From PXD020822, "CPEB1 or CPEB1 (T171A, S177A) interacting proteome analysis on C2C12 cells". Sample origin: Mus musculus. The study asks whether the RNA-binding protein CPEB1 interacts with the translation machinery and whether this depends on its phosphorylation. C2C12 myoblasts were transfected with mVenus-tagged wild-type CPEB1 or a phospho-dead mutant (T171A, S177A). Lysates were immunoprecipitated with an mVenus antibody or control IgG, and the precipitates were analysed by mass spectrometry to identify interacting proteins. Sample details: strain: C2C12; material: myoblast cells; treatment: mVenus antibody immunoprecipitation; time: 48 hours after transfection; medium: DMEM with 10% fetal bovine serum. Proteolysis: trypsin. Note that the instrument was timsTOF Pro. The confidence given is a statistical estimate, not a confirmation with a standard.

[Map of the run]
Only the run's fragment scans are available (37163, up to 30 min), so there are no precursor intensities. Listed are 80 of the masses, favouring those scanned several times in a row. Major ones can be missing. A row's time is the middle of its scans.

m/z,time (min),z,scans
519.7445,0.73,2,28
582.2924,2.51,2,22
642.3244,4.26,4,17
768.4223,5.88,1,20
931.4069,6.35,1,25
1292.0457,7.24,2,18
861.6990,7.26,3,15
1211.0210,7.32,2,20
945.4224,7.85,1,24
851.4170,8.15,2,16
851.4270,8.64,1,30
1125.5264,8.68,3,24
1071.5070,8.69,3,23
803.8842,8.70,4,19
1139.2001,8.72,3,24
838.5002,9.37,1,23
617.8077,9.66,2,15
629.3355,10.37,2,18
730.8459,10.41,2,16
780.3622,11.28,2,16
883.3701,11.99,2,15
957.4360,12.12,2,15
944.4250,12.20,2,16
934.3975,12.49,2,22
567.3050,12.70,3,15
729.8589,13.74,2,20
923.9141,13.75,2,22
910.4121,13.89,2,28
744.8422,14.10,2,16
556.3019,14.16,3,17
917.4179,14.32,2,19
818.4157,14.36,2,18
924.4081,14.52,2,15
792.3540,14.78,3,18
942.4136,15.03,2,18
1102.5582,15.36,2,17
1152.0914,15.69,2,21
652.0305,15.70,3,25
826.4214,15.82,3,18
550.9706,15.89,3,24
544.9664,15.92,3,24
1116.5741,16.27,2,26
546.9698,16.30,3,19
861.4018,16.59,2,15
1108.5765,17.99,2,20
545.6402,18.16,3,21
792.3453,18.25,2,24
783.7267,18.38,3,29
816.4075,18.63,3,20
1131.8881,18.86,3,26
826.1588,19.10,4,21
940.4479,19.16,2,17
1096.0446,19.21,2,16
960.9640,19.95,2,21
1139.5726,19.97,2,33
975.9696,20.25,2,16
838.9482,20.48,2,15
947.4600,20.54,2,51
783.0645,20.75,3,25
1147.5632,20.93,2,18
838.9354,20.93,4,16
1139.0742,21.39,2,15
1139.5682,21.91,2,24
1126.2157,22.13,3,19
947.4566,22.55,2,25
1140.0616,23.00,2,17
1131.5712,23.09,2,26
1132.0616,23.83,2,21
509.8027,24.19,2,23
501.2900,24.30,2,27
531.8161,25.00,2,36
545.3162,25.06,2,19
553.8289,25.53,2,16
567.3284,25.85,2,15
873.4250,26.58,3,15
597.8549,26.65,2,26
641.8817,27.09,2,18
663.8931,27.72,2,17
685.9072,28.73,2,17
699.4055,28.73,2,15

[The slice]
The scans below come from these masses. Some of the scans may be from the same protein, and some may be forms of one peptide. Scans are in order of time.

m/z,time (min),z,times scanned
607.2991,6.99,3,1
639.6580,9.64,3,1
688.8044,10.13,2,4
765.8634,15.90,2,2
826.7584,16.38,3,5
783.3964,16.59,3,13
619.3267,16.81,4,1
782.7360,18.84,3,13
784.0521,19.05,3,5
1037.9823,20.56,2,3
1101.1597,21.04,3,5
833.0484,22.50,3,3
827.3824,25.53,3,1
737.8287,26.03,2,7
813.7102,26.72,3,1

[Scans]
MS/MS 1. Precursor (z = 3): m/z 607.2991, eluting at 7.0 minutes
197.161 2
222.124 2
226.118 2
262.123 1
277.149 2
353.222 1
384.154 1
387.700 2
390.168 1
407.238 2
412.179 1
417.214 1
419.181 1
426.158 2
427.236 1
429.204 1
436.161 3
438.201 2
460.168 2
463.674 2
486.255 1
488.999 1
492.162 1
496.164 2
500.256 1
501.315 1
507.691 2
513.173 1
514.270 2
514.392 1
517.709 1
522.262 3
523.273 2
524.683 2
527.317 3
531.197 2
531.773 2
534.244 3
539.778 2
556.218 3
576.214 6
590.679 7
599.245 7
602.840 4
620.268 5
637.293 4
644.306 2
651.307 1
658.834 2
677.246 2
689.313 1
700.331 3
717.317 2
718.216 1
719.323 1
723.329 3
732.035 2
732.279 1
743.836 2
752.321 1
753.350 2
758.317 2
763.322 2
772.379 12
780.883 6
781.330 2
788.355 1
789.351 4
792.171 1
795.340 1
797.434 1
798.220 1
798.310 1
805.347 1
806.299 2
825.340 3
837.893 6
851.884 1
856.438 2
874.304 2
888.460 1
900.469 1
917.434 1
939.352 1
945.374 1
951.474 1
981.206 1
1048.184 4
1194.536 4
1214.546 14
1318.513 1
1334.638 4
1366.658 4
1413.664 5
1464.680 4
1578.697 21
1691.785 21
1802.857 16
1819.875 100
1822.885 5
Suggested sequence: KLN(+0.98)ESQAPKADN(+0.98)NFNK
Confidence in the match: low, 55%
Other contenders: KLN(+0.98)ESQAPKADNNFN(+0.98)K, very low, 20%; KLN(+0.98)ESQAPKADNN(+0.98)FNK, very low, 10%; anything else, very low, 15%
Protein: Immunoglobulin G-binding protein A (spa, P38507, Staphylococcus aureus), a common contaminant
Marked peaks (top candidate): y4 522.26; y5 637.29; y6 752.32; y7^2+ 412.18; y12 1334.64; y14 1578.70; y15 1691.79; b4 486.26; b7 772.38; y5-17 620.27; y7-18 805.35; y13-18^2+ 723.33; y14-17^2+ 781.33; y15-17^2+ 837.89; precursor 1819.88; int. N(+0.98)ESQ 460.17

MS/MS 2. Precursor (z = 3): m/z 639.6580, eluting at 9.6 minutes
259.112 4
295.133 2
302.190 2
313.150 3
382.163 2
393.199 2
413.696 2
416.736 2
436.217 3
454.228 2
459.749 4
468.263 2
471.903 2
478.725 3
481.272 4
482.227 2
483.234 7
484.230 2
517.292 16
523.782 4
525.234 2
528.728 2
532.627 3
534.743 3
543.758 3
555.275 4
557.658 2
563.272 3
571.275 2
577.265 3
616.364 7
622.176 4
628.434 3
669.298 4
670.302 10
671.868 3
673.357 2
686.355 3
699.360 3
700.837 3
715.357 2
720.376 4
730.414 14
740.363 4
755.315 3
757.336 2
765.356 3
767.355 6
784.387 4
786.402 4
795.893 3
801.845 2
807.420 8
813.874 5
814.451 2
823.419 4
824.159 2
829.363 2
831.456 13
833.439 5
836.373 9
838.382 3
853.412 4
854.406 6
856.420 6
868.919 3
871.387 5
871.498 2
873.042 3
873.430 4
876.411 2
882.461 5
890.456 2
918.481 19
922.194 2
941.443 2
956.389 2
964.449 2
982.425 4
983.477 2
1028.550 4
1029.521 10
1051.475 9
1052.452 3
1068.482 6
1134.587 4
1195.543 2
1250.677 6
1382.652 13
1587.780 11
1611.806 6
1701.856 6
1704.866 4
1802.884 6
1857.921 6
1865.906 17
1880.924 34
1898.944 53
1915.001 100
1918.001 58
Suggested sequence: QSLKDDPSQSTNVLGEAK
Confidence in the match: high, 90%
Other contenders: none close
Protein: Immunoglobulin G-binding protein A (spa, P38507, Staphylococcus aureus), a common contaminant
Marked peaks: y5 517.29; y6 616.36; y7 730.41; y8 831.46; y9 918.48; y9^2+ 459.75; y10^2+ 523.78; y16 1701.86; b7 784.39; b8^2+ 436.22; b10^2+ 543.76; b13^2+ 700.84; y10-18 1028.55; y10-17 1029.52; b5-17 555.28; b6-17 670.30; b7-17 767.36; b8-18 853.41; b8-17 854.41; b10-18 1068.48; b10-18^2+ 534.74; b13-18 1382.65; int. PSQ 313.15

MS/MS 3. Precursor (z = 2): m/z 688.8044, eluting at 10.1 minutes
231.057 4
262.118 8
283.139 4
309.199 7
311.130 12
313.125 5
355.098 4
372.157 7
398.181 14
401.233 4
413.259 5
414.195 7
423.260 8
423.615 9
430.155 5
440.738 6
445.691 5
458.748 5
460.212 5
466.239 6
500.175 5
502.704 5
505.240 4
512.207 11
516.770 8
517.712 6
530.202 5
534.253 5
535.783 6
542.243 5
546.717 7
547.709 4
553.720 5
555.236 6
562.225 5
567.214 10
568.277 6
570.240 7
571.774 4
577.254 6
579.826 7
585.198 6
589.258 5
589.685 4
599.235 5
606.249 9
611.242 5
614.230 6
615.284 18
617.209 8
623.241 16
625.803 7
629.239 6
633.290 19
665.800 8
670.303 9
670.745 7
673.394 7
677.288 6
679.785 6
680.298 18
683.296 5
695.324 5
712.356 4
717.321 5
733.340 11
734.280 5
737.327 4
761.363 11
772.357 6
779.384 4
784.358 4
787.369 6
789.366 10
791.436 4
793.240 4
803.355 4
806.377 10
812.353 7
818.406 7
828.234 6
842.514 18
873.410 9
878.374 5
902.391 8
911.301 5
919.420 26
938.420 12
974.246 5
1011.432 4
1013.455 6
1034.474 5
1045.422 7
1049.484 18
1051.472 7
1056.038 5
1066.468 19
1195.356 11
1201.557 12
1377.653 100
Suggested sequence: FNKDQQSAFYE
Confidence in the match: high, 95%
Other contenders: none close
Protein: Immunoglobulin G-binding protein A (spa, P38507, Staphylococcus aureus), a common contaminant
Marked peaks: b2 262.12; b4 505.24; b5 633.29; b6 761.36; b8 919.42; b8^2+ 460.21; b10^2+ 615.28; b8-17 902.39; b9-17 1049.48; precursor-17^2+ 680.30

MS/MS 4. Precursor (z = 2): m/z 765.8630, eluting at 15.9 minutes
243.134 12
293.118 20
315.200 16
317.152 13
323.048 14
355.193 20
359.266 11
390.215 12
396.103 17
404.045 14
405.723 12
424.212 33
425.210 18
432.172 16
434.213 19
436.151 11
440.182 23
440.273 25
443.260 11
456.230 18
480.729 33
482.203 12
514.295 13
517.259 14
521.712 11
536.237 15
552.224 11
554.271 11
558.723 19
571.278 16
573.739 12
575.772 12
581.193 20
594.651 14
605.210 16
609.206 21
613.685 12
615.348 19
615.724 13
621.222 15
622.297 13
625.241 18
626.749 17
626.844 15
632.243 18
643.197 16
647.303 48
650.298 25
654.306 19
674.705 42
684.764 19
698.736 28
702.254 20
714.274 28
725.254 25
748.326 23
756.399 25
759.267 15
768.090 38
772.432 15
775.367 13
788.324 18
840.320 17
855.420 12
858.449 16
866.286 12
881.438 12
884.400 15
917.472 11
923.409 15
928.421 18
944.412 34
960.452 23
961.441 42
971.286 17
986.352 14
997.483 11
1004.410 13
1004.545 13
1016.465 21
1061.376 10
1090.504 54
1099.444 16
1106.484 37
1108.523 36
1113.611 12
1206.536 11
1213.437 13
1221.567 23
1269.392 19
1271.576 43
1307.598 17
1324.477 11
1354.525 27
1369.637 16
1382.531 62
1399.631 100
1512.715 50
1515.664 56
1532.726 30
Suggested sequence: FNKEQQNAFYEI
Confidence in the match: very high, 98%
Other contenders: none close
Protein: Immunoglobulin G-binding protein A (spa, P38507, Staphylococcus aureus), a common contaminant
Marked peaks: y3 424.21; y4 571.28; y7 884.40; b3 390.22; b5 647.30; b6 775.37; b8 960.45; b8^2+ 480.73; b9^2+ 554.27; b11 1399.63; y2-18 243.13; b9-17 1090.50

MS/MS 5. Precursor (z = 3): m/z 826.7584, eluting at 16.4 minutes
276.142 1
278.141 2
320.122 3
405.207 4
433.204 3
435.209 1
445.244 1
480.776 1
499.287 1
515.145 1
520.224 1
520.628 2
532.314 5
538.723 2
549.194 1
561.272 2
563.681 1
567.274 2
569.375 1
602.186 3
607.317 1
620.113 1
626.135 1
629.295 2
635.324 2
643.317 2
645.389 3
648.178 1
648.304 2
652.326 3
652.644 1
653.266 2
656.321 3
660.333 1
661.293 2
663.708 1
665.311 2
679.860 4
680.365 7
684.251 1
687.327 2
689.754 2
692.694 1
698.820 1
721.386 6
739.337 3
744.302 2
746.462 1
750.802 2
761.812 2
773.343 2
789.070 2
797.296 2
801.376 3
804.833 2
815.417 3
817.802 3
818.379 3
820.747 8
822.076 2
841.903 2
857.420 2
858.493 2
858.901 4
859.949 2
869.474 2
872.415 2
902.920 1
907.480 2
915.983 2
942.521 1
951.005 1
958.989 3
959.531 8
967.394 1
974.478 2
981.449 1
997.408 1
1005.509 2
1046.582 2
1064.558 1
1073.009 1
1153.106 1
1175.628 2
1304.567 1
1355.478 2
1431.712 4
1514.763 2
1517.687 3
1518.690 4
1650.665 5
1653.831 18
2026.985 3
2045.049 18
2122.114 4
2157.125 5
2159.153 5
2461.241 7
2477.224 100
Suggested sequence: N(+0.98)GFIQSLKDDPSQSTNVLGEAKK with an M+1 precursor
Confidence in the match: high, 85%
Other contenders: anything else, very low, 15%
Protein: Immunoglobulin G-binding protein A (spa, P38507, Staphylococcus aureus), a common contaminant
Marked peaks: y5 532.31; y6 645.39; y8 858.49; y10 1046.58; y13^2+ 679.86; y18^2+ 958.99; y19 2045.05; y21^2+ 1153.11; b3 320.12; b4 433.20; b5 561.27; b6 648.30; b8^2+ 445.24; b14 1518.69; y9-17 942.52; b12-18^2+ 643.32; b15-18^2+ 801.38; b16-17^2+ 858.90; precursor-17^3+ 820.75; y13^2+ isotope 680.37

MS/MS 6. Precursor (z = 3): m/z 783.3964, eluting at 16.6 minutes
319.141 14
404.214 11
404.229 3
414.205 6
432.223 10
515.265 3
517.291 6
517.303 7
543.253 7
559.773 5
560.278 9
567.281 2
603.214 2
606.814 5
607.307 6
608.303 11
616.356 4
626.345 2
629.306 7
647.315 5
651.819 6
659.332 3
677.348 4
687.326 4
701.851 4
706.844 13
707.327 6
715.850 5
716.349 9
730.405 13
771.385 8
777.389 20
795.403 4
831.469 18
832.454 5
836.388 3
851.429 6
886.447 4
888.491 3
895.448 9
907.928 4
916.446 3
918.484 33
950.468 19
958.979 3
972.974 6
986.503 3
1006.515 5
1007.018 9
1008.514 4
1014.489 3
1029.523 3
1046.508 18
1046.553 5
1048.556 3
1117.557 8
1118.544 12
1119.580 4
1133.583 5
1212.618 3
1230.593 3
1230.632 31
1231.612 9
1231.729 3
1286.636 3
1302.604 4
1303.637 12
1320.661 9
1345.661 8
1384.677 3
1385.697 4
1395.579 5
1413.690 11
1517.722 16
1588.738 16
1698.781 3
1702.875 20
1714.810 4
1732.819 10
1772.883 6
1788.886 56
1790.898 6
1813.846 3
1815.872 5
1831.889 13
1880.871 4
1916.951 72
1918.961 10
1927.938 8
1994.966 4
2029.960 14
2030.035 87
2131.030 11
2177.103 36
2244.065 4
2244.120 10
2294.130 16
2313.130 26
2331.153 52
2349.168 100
Relative to scan 2, the neutral mass is about 431.22 Da heavier. The peaks in common include that scan's y5, y6, y7, y8 and y9. Shifted by that mass, divided by the ion's charge: scan 2's b8^2+ to 651.82 (b12^2+ here), b13^2+ to 916.45 (b17^2+ here).
Suggested sequence: NGFIQSLKDDPSQSTNVLGEAK
Confidence in the match: very high, 99%
Other contenders: none close
Protein: Immunoglobulin G-binding protein A (spa, P38507, Staphylococcus aureus), a common contaminant
Marked peaks: y4 404.21; y5 517.30; y6 616.36; y7 730.41; y8 831.47; y9 918.48; y10 1046.55; y11 1133.58; y12 1230.63; y13 1345.66; y16^2+ 851.43; y17 1788.89; y18 1916.95; y18^2+ 958.98; y19 2030.04; y19^3+ 677.35; y20 2177.10; y21^2+ 1117.56; b3 319.14; b4 432.22; b5 560.28; b6 647.32; b8 888.49; b10 1118.54; b10^2+ 559.77; b11^2+ 608.30; b12^2+ 651.82; b13^2+ 715.85; b14 1517.72; b16 1732.82; b17 1831.89; b17^2+ 916.45; b18^2+ 972.97; b20 2131.03; y10-17 1029.52; y10-17^2+ 515.27; y12-18 1212.62; y12-18^2+ 606.81; y12-17^2+ 607.31; y17-17^2+ 886.45; y18-17^2+ 950.47; y19-18^2+ 1006.52; y19-17^2+ 1007.02; b5-17 543.25; b6-18 629.31; b9-17 986.50; b13-18^2+ 706.84; b13-17^2+ 707.33; b16-18 1714.81; b17-18 1813.85; b17-17^2+ 907.93; b18-17 1927.94; a4 404.23; precursor-18^3+ 777.39

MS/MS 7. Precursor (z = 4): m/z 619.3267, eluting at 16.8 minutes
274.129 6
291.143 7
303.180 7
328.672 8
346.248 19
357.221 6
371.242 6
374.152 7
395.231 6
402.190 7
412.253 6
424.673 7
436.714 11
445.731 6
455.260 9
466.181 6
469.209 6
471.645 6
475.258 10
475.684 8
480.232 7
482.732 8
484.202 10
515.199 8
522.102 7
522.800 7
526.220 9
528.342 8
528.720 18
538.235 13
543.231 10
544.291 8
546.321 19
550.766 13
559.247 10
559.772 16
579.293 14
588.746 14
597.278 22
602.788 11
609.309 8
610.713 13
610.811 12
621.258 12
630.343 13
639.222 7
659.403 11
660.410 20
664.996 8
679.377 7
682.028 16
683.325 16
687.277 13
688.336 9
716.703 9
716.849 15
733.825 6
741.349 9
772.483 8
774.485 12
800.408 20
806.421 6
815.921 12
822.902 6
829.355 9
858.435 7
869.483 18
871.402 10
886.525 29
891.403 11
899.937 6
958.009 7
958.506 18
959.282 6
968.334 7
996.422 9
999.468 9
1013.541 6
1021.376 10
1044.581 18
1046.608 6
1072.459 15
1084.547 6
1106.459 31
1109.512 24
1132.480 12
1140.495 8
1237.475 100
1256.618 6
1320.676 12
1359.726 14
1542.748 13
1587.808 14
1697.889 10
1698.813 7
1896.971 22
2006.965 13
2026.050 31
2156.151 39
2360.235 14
Suggested sequence: NGFIQSLKDDPSQSANLLAEAKK
Confidence in the match: very high, 99%
Other contenders: none close
Protein: Immunoglobulin G-binding protein A (spa, P38507, Staphylococcus aureus), a common contaminant
Marked peaks: y3 346.25; y5 546.32; y6 659.40; y7 772.48; y8 886.53; y10 1044.58; y10^2+ 522.80; y12^2+ 630.34; y18^2+ 958.01; y20 2156.15; y22 2360.24; b10^2+ 559.77; y16-17 1697.89; y18-18 1896.97; y19-17 2026.05; y19-17^2+ 1013.54; b10-18^2+ 550.77; b17-17^2+ 899.94; a3 291.14; int. ANLL 412.25

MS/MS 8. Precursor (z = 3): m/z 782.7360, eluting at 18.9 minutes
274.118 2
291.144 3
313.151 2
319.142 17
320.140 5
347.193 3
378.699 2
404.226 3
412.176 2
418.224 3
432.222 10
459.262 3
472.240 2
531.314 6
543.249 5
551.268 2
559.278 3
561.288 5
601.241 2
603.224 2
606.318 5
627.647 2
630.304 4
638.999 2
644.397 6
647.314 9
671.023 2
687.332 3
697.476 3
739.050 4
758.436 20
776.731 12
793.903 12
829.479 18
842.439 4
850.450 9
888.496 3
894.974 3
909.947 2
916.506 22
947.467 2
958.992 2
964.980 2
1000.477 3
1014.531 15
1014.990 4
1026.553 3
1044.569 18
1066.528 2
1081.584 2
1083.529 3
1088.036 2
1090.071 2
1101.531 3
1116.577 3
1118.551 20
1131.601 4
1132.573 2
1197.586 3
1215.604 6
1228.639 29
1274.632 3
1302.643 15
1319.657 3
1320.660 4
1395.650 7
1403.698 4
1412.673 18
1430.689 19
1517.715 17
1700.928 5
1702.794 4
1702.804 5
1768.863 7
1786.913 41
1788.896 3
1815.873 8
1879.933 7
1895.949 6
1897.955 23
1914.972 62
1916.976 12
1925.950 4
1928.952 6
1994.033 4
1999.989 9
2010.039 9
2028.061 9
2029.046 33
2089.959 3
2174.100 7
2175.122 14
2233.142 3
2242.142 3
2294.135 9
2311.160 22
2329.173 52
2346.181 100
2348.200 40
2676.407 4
Compared with scan 7, the neutral mass is about 128.09 Da lighter. Moved by the same mass: that scan's y5 to 418.22 (y4 here), y6 to 531.31 (y5 here), y7 to 644.40 (y6 here), y8 to 758.44 (y7 here), y10 to 916.51 (y9 here).
Suggested sequence: NGFIQSLKDDPSQSANLLAEAK
Confidence in the match: very high, 99%
Other contenders: none close
Protein: Immunoglobulin G-binding protein A (spa, P38507, Staphylococcus aureus), a common contaminant
Marked peaks: y3 347.19; y4 418.22; y5 531.31; y6 644.40; y7 758.44; y8 829.48; y9 916.51; y10 1044.57; y11 1131.60; y12 1228.64; y15^2+ 793.90; y16^2+ 850.45; y17 1786.91; y18 1914.97; y19 2028.06; y19^2+ 1014.53; y20 2175.12; y21^2+ 1116.58; b3 319.14; b4 432.22; b6 647.31; b8 888.50; b10 1118.55; b11 1215.60; b12 1302.64; b13 1430.69; b14 1517.72; b16 1702.80; b17 1815.87; b18 1928.95; b18^2+ 964.98; b19 1999.99; y10-18 1026.55; y12-17^2+ 606.32; y18-17 1897.96; y19-18 2010.04; b5-17 543.25; b10-17 1101.53; b10-17^2+ 551.27; b11-18 1197.59; b13-18 1412.67; a3 291.14; a4 404.23; a12 1274.63; precursor-18^3+ 776.73; precursor 2346.18; int. PSQ 313.15; int. LKDD 472.24

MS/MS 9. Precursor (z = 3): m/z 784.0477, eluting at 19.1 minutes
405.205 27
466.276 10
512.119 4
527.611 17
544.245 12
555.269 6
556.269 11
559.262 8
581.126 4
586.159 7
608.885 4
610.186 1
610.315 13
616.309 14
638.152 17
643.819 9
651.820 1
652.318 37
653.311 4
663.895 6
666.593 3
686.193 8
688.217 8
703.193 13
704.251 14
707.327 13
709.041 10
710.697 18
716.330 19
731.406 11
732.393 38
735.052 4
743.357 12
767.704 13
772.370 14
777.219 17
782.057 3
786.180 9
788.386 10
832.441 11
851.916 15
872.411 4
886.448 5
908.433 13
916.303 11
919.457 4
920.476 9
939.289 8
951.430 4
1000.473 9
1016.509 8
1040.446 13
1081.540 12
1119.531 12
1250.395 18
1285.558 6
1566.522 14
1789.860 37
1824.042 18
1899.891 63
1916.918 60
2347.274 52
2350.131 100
Suggested sequence: NGFIQ(+0.98)SLKDDPSQSTN(+0.98)VLGEAK
Confidence in the match: very low, 20%
Other contenders: N(+0.98)GFIQSLKDDPSQSTN(+0.98)VLGEAK, very low, 15%; anything else, moderate, 65%
Protein: Immunoglobulin G-binding protein A (spa, P38507, Staphylococcus aureus), a common contaminant, if the peptide is right
Marked peaks (top candidate): y7 731.41; y8 832.44; y9 919.46; y12^2+ 616.31; y16^2+ 851.92; y17 1789.86; y19^2+ 1016.51; b10 1119.53; b12^2+ 652.32; b13^2+ 716.33; y11-17^2+ 559.26; y17-18^2+ 886.45; y20-17^2+ 1081.54; b5-17 544.25; b13-18^2+ 707.33; b17-18^2+ 908.43; precursor 2350.13

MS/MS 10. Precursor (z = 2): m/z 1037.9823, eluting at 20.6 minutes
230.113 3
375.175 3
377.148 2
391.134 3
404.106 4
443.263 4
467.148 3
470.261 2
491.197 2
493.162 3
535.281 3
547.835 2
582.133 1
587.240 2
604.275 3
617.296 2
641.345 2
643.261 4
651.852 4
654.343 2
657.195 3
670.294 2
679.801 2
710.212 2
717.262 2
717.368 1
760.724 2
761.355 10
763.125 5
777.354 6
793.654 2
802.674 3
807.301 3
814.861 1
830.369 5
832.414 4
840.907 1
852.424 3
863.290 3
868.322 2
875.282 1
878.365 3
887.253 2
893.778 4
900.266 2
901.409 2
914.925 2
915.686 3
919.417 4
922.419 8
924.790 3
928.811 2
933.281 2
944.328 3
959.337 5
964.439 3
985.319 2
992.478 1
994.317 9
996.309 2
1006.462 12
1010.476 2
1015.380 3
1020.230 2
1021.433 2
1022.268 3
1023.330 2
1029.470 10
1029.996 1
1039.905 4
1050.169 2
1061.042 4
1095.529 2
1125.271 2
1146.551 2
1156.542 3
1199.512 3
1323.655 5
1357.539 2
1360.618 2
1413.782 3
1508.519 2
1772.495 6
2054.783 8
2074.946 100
Suggested sequence: FNKDQQSAFYEILNM(+15.99)PN
Confidence in the match: very high, 99%
Other contenders: none close
Protein: Immunoglobulin G-binding protein A (spa, P38507, Staphylococcus aureus), a common contaminant
Marked peaks: y2 230.11; y3 377.15; y4 491.20; y5 604.28; y6 717.37; y9 1156.54; y16^2+ 964.44; b6 761.36; b8 919.42; b11^2+ 679.80; y5-17 587.24; b7-18 830.37; b8-18 901.41; b14-18^2+ 840.91; b15-17^2+ 914.93; precursor-17^2+ 1029.47; precursor 2074.95

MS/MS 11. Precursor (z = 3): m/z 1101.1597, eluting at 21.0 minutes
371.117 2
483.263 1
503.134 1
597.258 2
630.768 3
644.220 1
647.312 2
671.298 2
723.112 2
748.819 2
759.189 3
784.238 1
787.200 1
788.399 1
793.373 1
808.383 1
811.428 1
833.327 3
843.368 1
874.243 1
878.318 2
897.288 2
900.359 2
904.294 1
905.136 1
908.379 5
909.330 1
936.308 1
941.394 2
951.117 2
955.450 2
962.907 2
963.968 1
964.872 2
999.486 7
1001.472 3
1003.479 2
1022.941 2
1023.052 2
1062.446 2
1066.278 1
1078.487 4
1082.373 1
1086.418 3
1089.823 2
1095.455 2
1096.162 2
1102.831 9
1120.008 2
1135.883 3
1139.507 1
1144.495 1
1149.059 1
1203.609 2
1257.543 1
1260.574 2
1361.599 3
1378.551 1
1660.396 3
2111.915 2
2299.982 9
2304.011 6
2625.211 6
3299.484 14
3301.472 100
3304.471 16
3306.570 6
Suggested sequence: ADNN(+0.98)FNKEQQN(+0.98)AFYEILNM(+15.99)PNLNEEQR
Confidence in the match: very low, 15%
Other contenders: ADN(+0.98)NFNKEQQN(+0.98)AFYEILNM(+15.99)PNLNEEQR, very low, 15%; ADNNFN(+0.98)KEQQN(+0.98)AFYEILNM(+15.99)PNLNEEQR, very low, 15%; ADNN(+0.98)FNKEQQ(+0.98)NAFYEILNM(+15.99)PNLNEEQR, very low, 5%; anything else, low, 50%
Protein: Immunoglobulin G-binding protein A (spa, P38507, Staphylococcus aureus), a common contaminant, if the peptide is right
Marked peaks (top candidate): y6 788.40; y8 999.49; y10 1260.57; y13^2+ 808.38; y21 2625.21; b9 1062.45; b15^2+ 908.38; b18^2+ 1078.49; b21^2+ 1257.54; y22-17^2+ 1361.60; precursor 3301.47

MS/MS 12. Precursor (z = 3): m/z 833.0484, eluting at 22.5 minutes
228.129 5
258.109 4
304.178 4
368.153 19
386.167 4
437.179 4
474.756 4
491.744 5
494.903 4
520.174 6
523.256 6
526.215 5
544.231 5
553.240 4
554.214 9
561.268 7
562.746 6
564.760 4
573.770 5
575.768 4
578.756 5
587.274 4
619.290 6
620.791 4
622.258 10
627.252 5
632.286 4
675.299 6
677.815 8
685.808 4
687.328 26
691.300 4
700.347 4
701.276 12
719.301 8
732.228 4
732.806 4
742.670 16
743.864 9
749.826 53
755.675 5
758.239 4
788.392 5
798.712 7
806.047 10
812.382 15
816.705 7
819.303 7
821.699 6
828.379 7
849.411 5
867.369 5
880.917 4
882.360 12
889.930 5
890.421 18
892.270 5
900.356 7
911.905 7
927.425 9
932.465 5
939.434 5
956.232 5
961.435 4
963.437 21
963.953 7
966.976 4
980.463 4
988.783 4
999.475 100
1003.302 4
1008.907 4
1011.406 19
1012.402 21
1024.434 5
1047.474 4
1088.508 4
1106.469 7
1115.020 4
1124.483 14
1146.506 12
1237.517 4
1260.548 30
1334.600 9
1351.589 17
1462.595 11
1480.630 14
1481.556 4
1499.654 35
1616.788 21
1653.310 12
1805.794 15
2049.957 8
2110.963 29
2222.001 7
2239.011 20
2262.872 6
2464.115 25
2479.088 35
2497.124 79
Suggested sequence: EQQN(+0.98)AFYEILNM(+15.99)PNLNEEQR
Confidence in the match: high, 90%
Other contenders: none close
Protein: Immunoglobulin G-binding protein A (spa, P38507, Staphylococcus aureus), a common contaminant
Marked peaks: y4 561.27; y5 675.30; y6 788.39; y8 999.48; y9 1146.51; y9^2+ 573.77; y10 1260.55; y11^2+ 687.33; y12^2+ 743.86; y14^2+ 889.93; b2 258.11; b3 386.17; b6 719.30; b7 882.36; b8 1011.41; b9 1124.48; y4-17 544.23; y9-18^2+ 564.76; y14-18^2+ 880.92; y17-18^2+ 1047.47; y18-18 2222.00; b3-18 368.15; b5-18 554.21; b6-18 701.28; b9-18 1106.47; b11-17 1334.60; b12-18 1480.63; b15-17 1805.79; a6 691.30; precursor 2497.12; b8 isotope 1012.40

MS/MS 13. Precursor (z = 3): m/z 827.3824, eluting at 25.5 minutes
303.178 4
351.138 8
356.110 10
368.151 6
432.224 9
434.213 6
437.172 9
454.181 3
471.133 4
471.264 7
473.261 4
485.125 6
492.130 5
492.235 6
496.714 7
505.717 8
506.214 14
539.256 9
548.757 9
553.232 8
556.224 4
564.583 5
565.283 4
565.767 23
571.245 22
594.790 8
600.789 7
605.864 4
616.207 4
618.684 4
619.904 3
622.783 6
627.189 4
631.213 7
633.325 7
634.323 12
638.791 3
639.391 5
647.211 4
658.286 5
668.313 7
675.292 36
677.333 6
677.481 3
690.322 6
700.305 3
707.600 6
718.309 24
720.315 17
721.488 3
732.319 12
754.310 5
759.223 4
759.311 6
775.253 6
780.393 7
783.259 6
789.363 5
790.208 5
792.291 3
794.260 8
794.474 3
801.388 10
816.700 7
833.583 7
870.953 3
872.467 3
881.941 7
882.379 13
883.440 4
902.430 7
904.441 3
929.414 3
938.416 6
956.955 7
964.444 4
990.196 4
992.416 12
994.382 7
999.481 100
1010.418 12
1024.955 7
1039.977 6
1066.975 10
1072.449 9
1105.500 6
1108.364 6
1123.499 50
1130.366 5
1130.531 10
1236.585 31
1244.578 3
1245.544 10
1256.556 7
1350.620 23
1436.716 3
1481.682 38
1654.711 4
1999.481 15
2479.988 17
Suggested sequence: EQQNAFYEILNMPNLNEEQR
Confidence in the match: very high, 99%
Other contenders: none close
Protein: Immunoglobulin G-binding protein A (spa, P38507, Staphylococcus aureus), a common contaminant
Marked peaks: y2 303.18; y3 432.22; y7 902.43; y8 999.48; y9 1130.53; y9^2+ 565.77; y10 1244.58; y10^2+ 622.78; y14^2+ 881.94; b5 571.25; b6 718.31; b8 1010.42; b9 1123.50; b10 1236.59; b11 1350.62; b12 1481.68; y5-17 658.29; b3-18 368.15; b5-18 553.23; b6-18 700.31; b8-18 992.42; b9-18 1105.50; a6 690.32

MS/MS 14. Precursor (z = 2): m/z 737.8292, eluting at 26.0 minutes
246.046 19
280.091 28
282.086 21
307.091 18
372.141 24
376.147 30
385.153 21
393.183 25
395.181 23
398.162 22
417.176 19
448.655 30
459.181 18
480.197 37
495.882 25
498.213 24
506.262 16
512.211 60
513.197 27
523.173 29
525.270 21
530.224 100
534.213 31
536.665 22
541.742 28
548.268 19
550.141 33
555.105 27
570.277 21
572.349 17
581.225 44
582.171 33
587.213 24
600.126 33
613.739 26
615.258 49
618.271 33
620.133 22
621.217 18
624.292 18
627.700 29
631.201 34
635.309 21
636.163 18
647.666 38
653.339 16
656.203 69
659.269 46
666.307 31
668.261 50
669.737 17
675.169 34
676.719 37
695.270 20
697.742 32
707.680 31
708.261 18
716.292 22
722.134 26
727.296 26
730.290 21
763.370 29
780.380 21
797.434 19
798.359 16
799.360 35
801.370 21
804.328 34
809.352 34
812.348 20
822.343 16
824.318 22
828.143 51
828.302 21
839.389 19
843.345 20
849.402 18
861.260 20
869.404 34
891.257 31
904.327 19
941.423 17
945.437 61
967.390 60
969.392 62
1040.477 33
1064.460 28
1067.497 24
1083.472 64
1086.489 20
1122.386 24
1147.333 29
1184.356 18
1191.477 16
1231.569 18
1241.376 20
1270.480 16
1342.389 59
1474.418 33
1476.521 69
Suggested sequence: DQQSAFYEILNM(+15.99)
Confidence in the match: very high, 99%
Other contenders: none close
Protein: Immunoglobulin G-binding protein A (spa, P38507, Staphylococcus aureus), a common contaminant
Marked peaks: y2 280.09; y3 393.18; y4 506.26; y5 635.31; y6 798.36; y7 945.44; y10 1231.57; b4 459.18; b5 530.22; b8 969.39; y3-17 376.15; y5-17 618.27; y9-17 1086.49; b5-18 512.21; b5-17 513.20; b6-18 659.27; b7-18 822.34; b9-18 1064.46

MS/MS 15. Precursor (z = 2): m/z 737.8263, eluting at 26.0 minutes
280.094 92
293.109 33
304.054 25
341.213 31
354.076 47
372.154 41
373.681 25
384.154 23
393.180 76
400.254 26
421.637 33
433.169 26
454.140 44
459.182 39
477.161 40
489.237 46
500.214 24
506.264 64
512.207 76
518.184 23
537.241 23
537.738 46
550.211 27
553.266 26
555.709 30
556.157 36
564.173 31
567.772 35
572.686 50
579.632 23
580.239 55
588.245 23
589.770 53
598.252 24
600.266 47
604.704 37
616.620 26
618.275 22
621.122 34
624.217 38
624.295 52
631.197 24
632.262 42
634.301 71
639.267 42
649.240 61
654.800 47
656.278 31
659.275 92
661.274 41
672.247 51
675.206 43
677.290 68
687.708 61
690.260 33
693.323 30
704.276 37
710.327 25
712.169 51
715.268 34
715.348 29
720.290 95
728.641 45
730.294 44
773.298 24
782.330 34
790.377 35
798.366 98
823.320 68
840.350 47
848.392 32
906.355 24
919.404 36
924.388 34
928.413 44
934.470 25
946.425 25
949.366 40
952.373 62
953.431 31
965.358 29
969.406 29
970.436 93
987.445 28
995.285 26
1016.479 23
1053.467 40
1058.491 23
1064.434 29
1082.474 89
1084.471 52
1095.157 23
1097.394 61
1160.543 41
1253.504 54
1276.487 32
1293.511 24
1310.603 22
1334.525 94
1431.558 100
Same precursor as scan 14 and at about the same time. Recurring here: scan 14's b4, b8, y2, y3, y4 and y6.
Suggested sequence: DQQSAFYEILNM(+15.99)
Confidence in the match: very high, 99%
Other contenders: none close
Protein: Immunoglobulin G-binding protein A (spa, P38507, Staphylococcus aureus), a common contaminant
Marked peaks: y2 280.09; y3 393.18; y4 506.26; y6 798.37; y8 1016.48; b3 372.15; b4 459.18; b6 677.29; b7 840.35; b8 969.41; b9 1082.47; y4-17 489.24; y5-17 618.28; y7-17 928.41; b5-18 512.21; b6-18 659.28; b7-17 823.32; b8-17 952.37; int. FYEI 553.27

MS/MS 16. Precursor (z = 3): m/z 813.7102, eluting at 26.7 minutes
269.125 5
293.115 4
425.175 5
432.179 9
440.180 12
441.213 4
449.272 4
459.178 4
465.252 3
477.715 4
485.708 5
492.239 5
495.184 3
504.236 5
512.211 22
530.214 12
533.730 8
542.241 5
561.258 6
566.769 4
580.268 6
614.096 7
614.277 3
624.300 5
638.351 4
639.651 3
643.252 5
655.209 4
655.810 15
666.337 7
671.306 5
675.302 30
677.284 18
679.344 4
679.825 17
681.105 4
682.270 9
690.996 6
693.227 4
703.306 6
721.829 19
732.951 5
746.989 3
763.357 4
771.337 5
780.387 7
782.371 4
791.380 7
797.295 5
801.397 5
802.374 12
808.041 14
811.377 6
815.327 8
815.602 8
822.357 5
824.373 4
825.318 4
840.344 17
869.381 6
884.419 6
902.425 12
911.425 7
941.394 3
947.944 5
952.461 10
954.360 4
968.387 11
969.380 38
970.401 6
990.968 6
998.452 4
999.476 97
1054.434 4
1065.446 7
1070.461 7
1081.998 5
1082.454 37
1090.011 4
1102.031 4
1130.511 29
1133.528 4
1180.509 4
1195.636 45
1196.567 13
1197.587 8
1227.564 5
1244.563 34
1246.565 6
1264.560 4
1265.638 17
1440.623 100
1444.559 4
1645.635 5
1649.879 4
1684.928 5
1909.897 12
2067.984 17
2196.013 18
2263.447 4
Compared with scan 14, this peptide measures about 964.46 Da heavier. Shared peaks include that scan's b4, b5 and b8. Moved by the same mass: that scan's y2 to 1244.56 (y10 here), y7 to 1909.90 (y15 here), y10 to 2196.01 (y18 here).
Suggested sequence: DQQSAFYEILNMPNLNEEQR
Confidence in the match: very high, 99%
Other contenders: none close
Protein: Immunoglobulin G-binding protein A (spa, P38507, Staphylococcus aureus), a common contaminant
Marked peaks: y4 561.26; y5 675.30; y7 902.43; y8 999.48; y9 1130.51; y10 1244.56; y15 1909.90; y16^2+ 990.97; y17 2067.98; y18 2196.01; b4 459.18; b5 530.21; b6 677.28; b7 840.34; b8 969.38; b9 1082.45; b12 1440.62; y7-18 884.42; y10-17^2+ 614.28; y13-18^2+ 791.38; y18-17^2+ 1090.01; b5-18 512.21; b9-17 1065.45; a8 941.39; precursor-17^3+ 808.04; int. FYE 440.18

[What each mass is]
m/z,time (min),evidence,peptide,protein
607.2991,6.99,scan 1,KLN(+0.98)ESQAPKADN(+0.98)NFNK (site uncertain),"spa of Staphylococcus aureus, a contaminant"
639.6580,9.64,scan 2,QSLKDDPSQSTNVLGEAK,"spa of Staphylococcus aureus, a contaminant"
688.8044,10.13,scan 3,FNKDQQSAFYE,"spa of Staphylococcus aureus, a contaminant"
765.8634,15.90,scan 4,FNKEQQNAFYEI,"spa of Staphylococcus aureus, a contaminant"
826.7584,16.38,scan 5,N(+0.98)GFIQSLKDDPSQSTNVLGEAKK with an M+1 precursor,"spa of Staphylococcus aureus, a contaminant"
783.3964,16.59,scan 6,NGFIQSLKDDPSQSTNVLGEAK,"spa of Staphylococcus aureus, a contaminant"
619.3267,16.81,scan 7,NGFIQSLKDDPSQSANLLAEAKK,"spa of Staphylococcus aureus, a contaminant"
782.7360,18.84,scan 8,NGFIQSLKDDPSQSANLLAEAK,"spa of Staphylococcus aureus, a contaminant"
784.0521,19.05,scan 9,NGFIQ(+0.98)SLKDDPSQSTN(+0.98)VLGEAK (only a guess),"spa of Staphylococcus aureus, a contaminant, if the peptide is right"
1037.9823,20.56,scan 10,FNKDQQSAFYEILNM(+15.99)PN,"spa of Staphylococcus aureus, a contaminant"
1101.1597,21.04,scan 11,ADNN(+0.98)FNKEQQN(+0.98)AFYEILNM(+15.99)PNLNEEQR (only a guess),"spa of Staphylococcus aureus, a contaminant, if the peptide is right"
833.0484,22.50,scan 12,EQQN(+0.98)AFYEILNM(+15.99)PNLNEEQR,"spa of Staphylococcus aureus, a contaminant"
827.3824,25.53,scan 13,EQQNAFYEILNMPNLNEEQR,"spa of Staphylococcus aureus, a contaminant"
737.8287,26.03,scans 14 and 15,DQQSAFYEILNM(+15.99),"spa of Staphylococcus aureus, a contaminant"
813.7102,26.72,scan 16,DQQSAFYEILNMPNLNEEQR,"spa of Staphylococcus aureus, a contaminant"

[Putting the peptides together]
- Scans 1, 2, 3, 4, 5, 6, 7, 8, 10, 12, 13, 14, 15 and 16: 12 peptides of Immunoglobulin G-binding protein A (spa, P38507, Staphylococcus aureus), a common contaminant. These scans cover residues 100-203 of its 508 residues. Scans 9 and 11 may belong here too.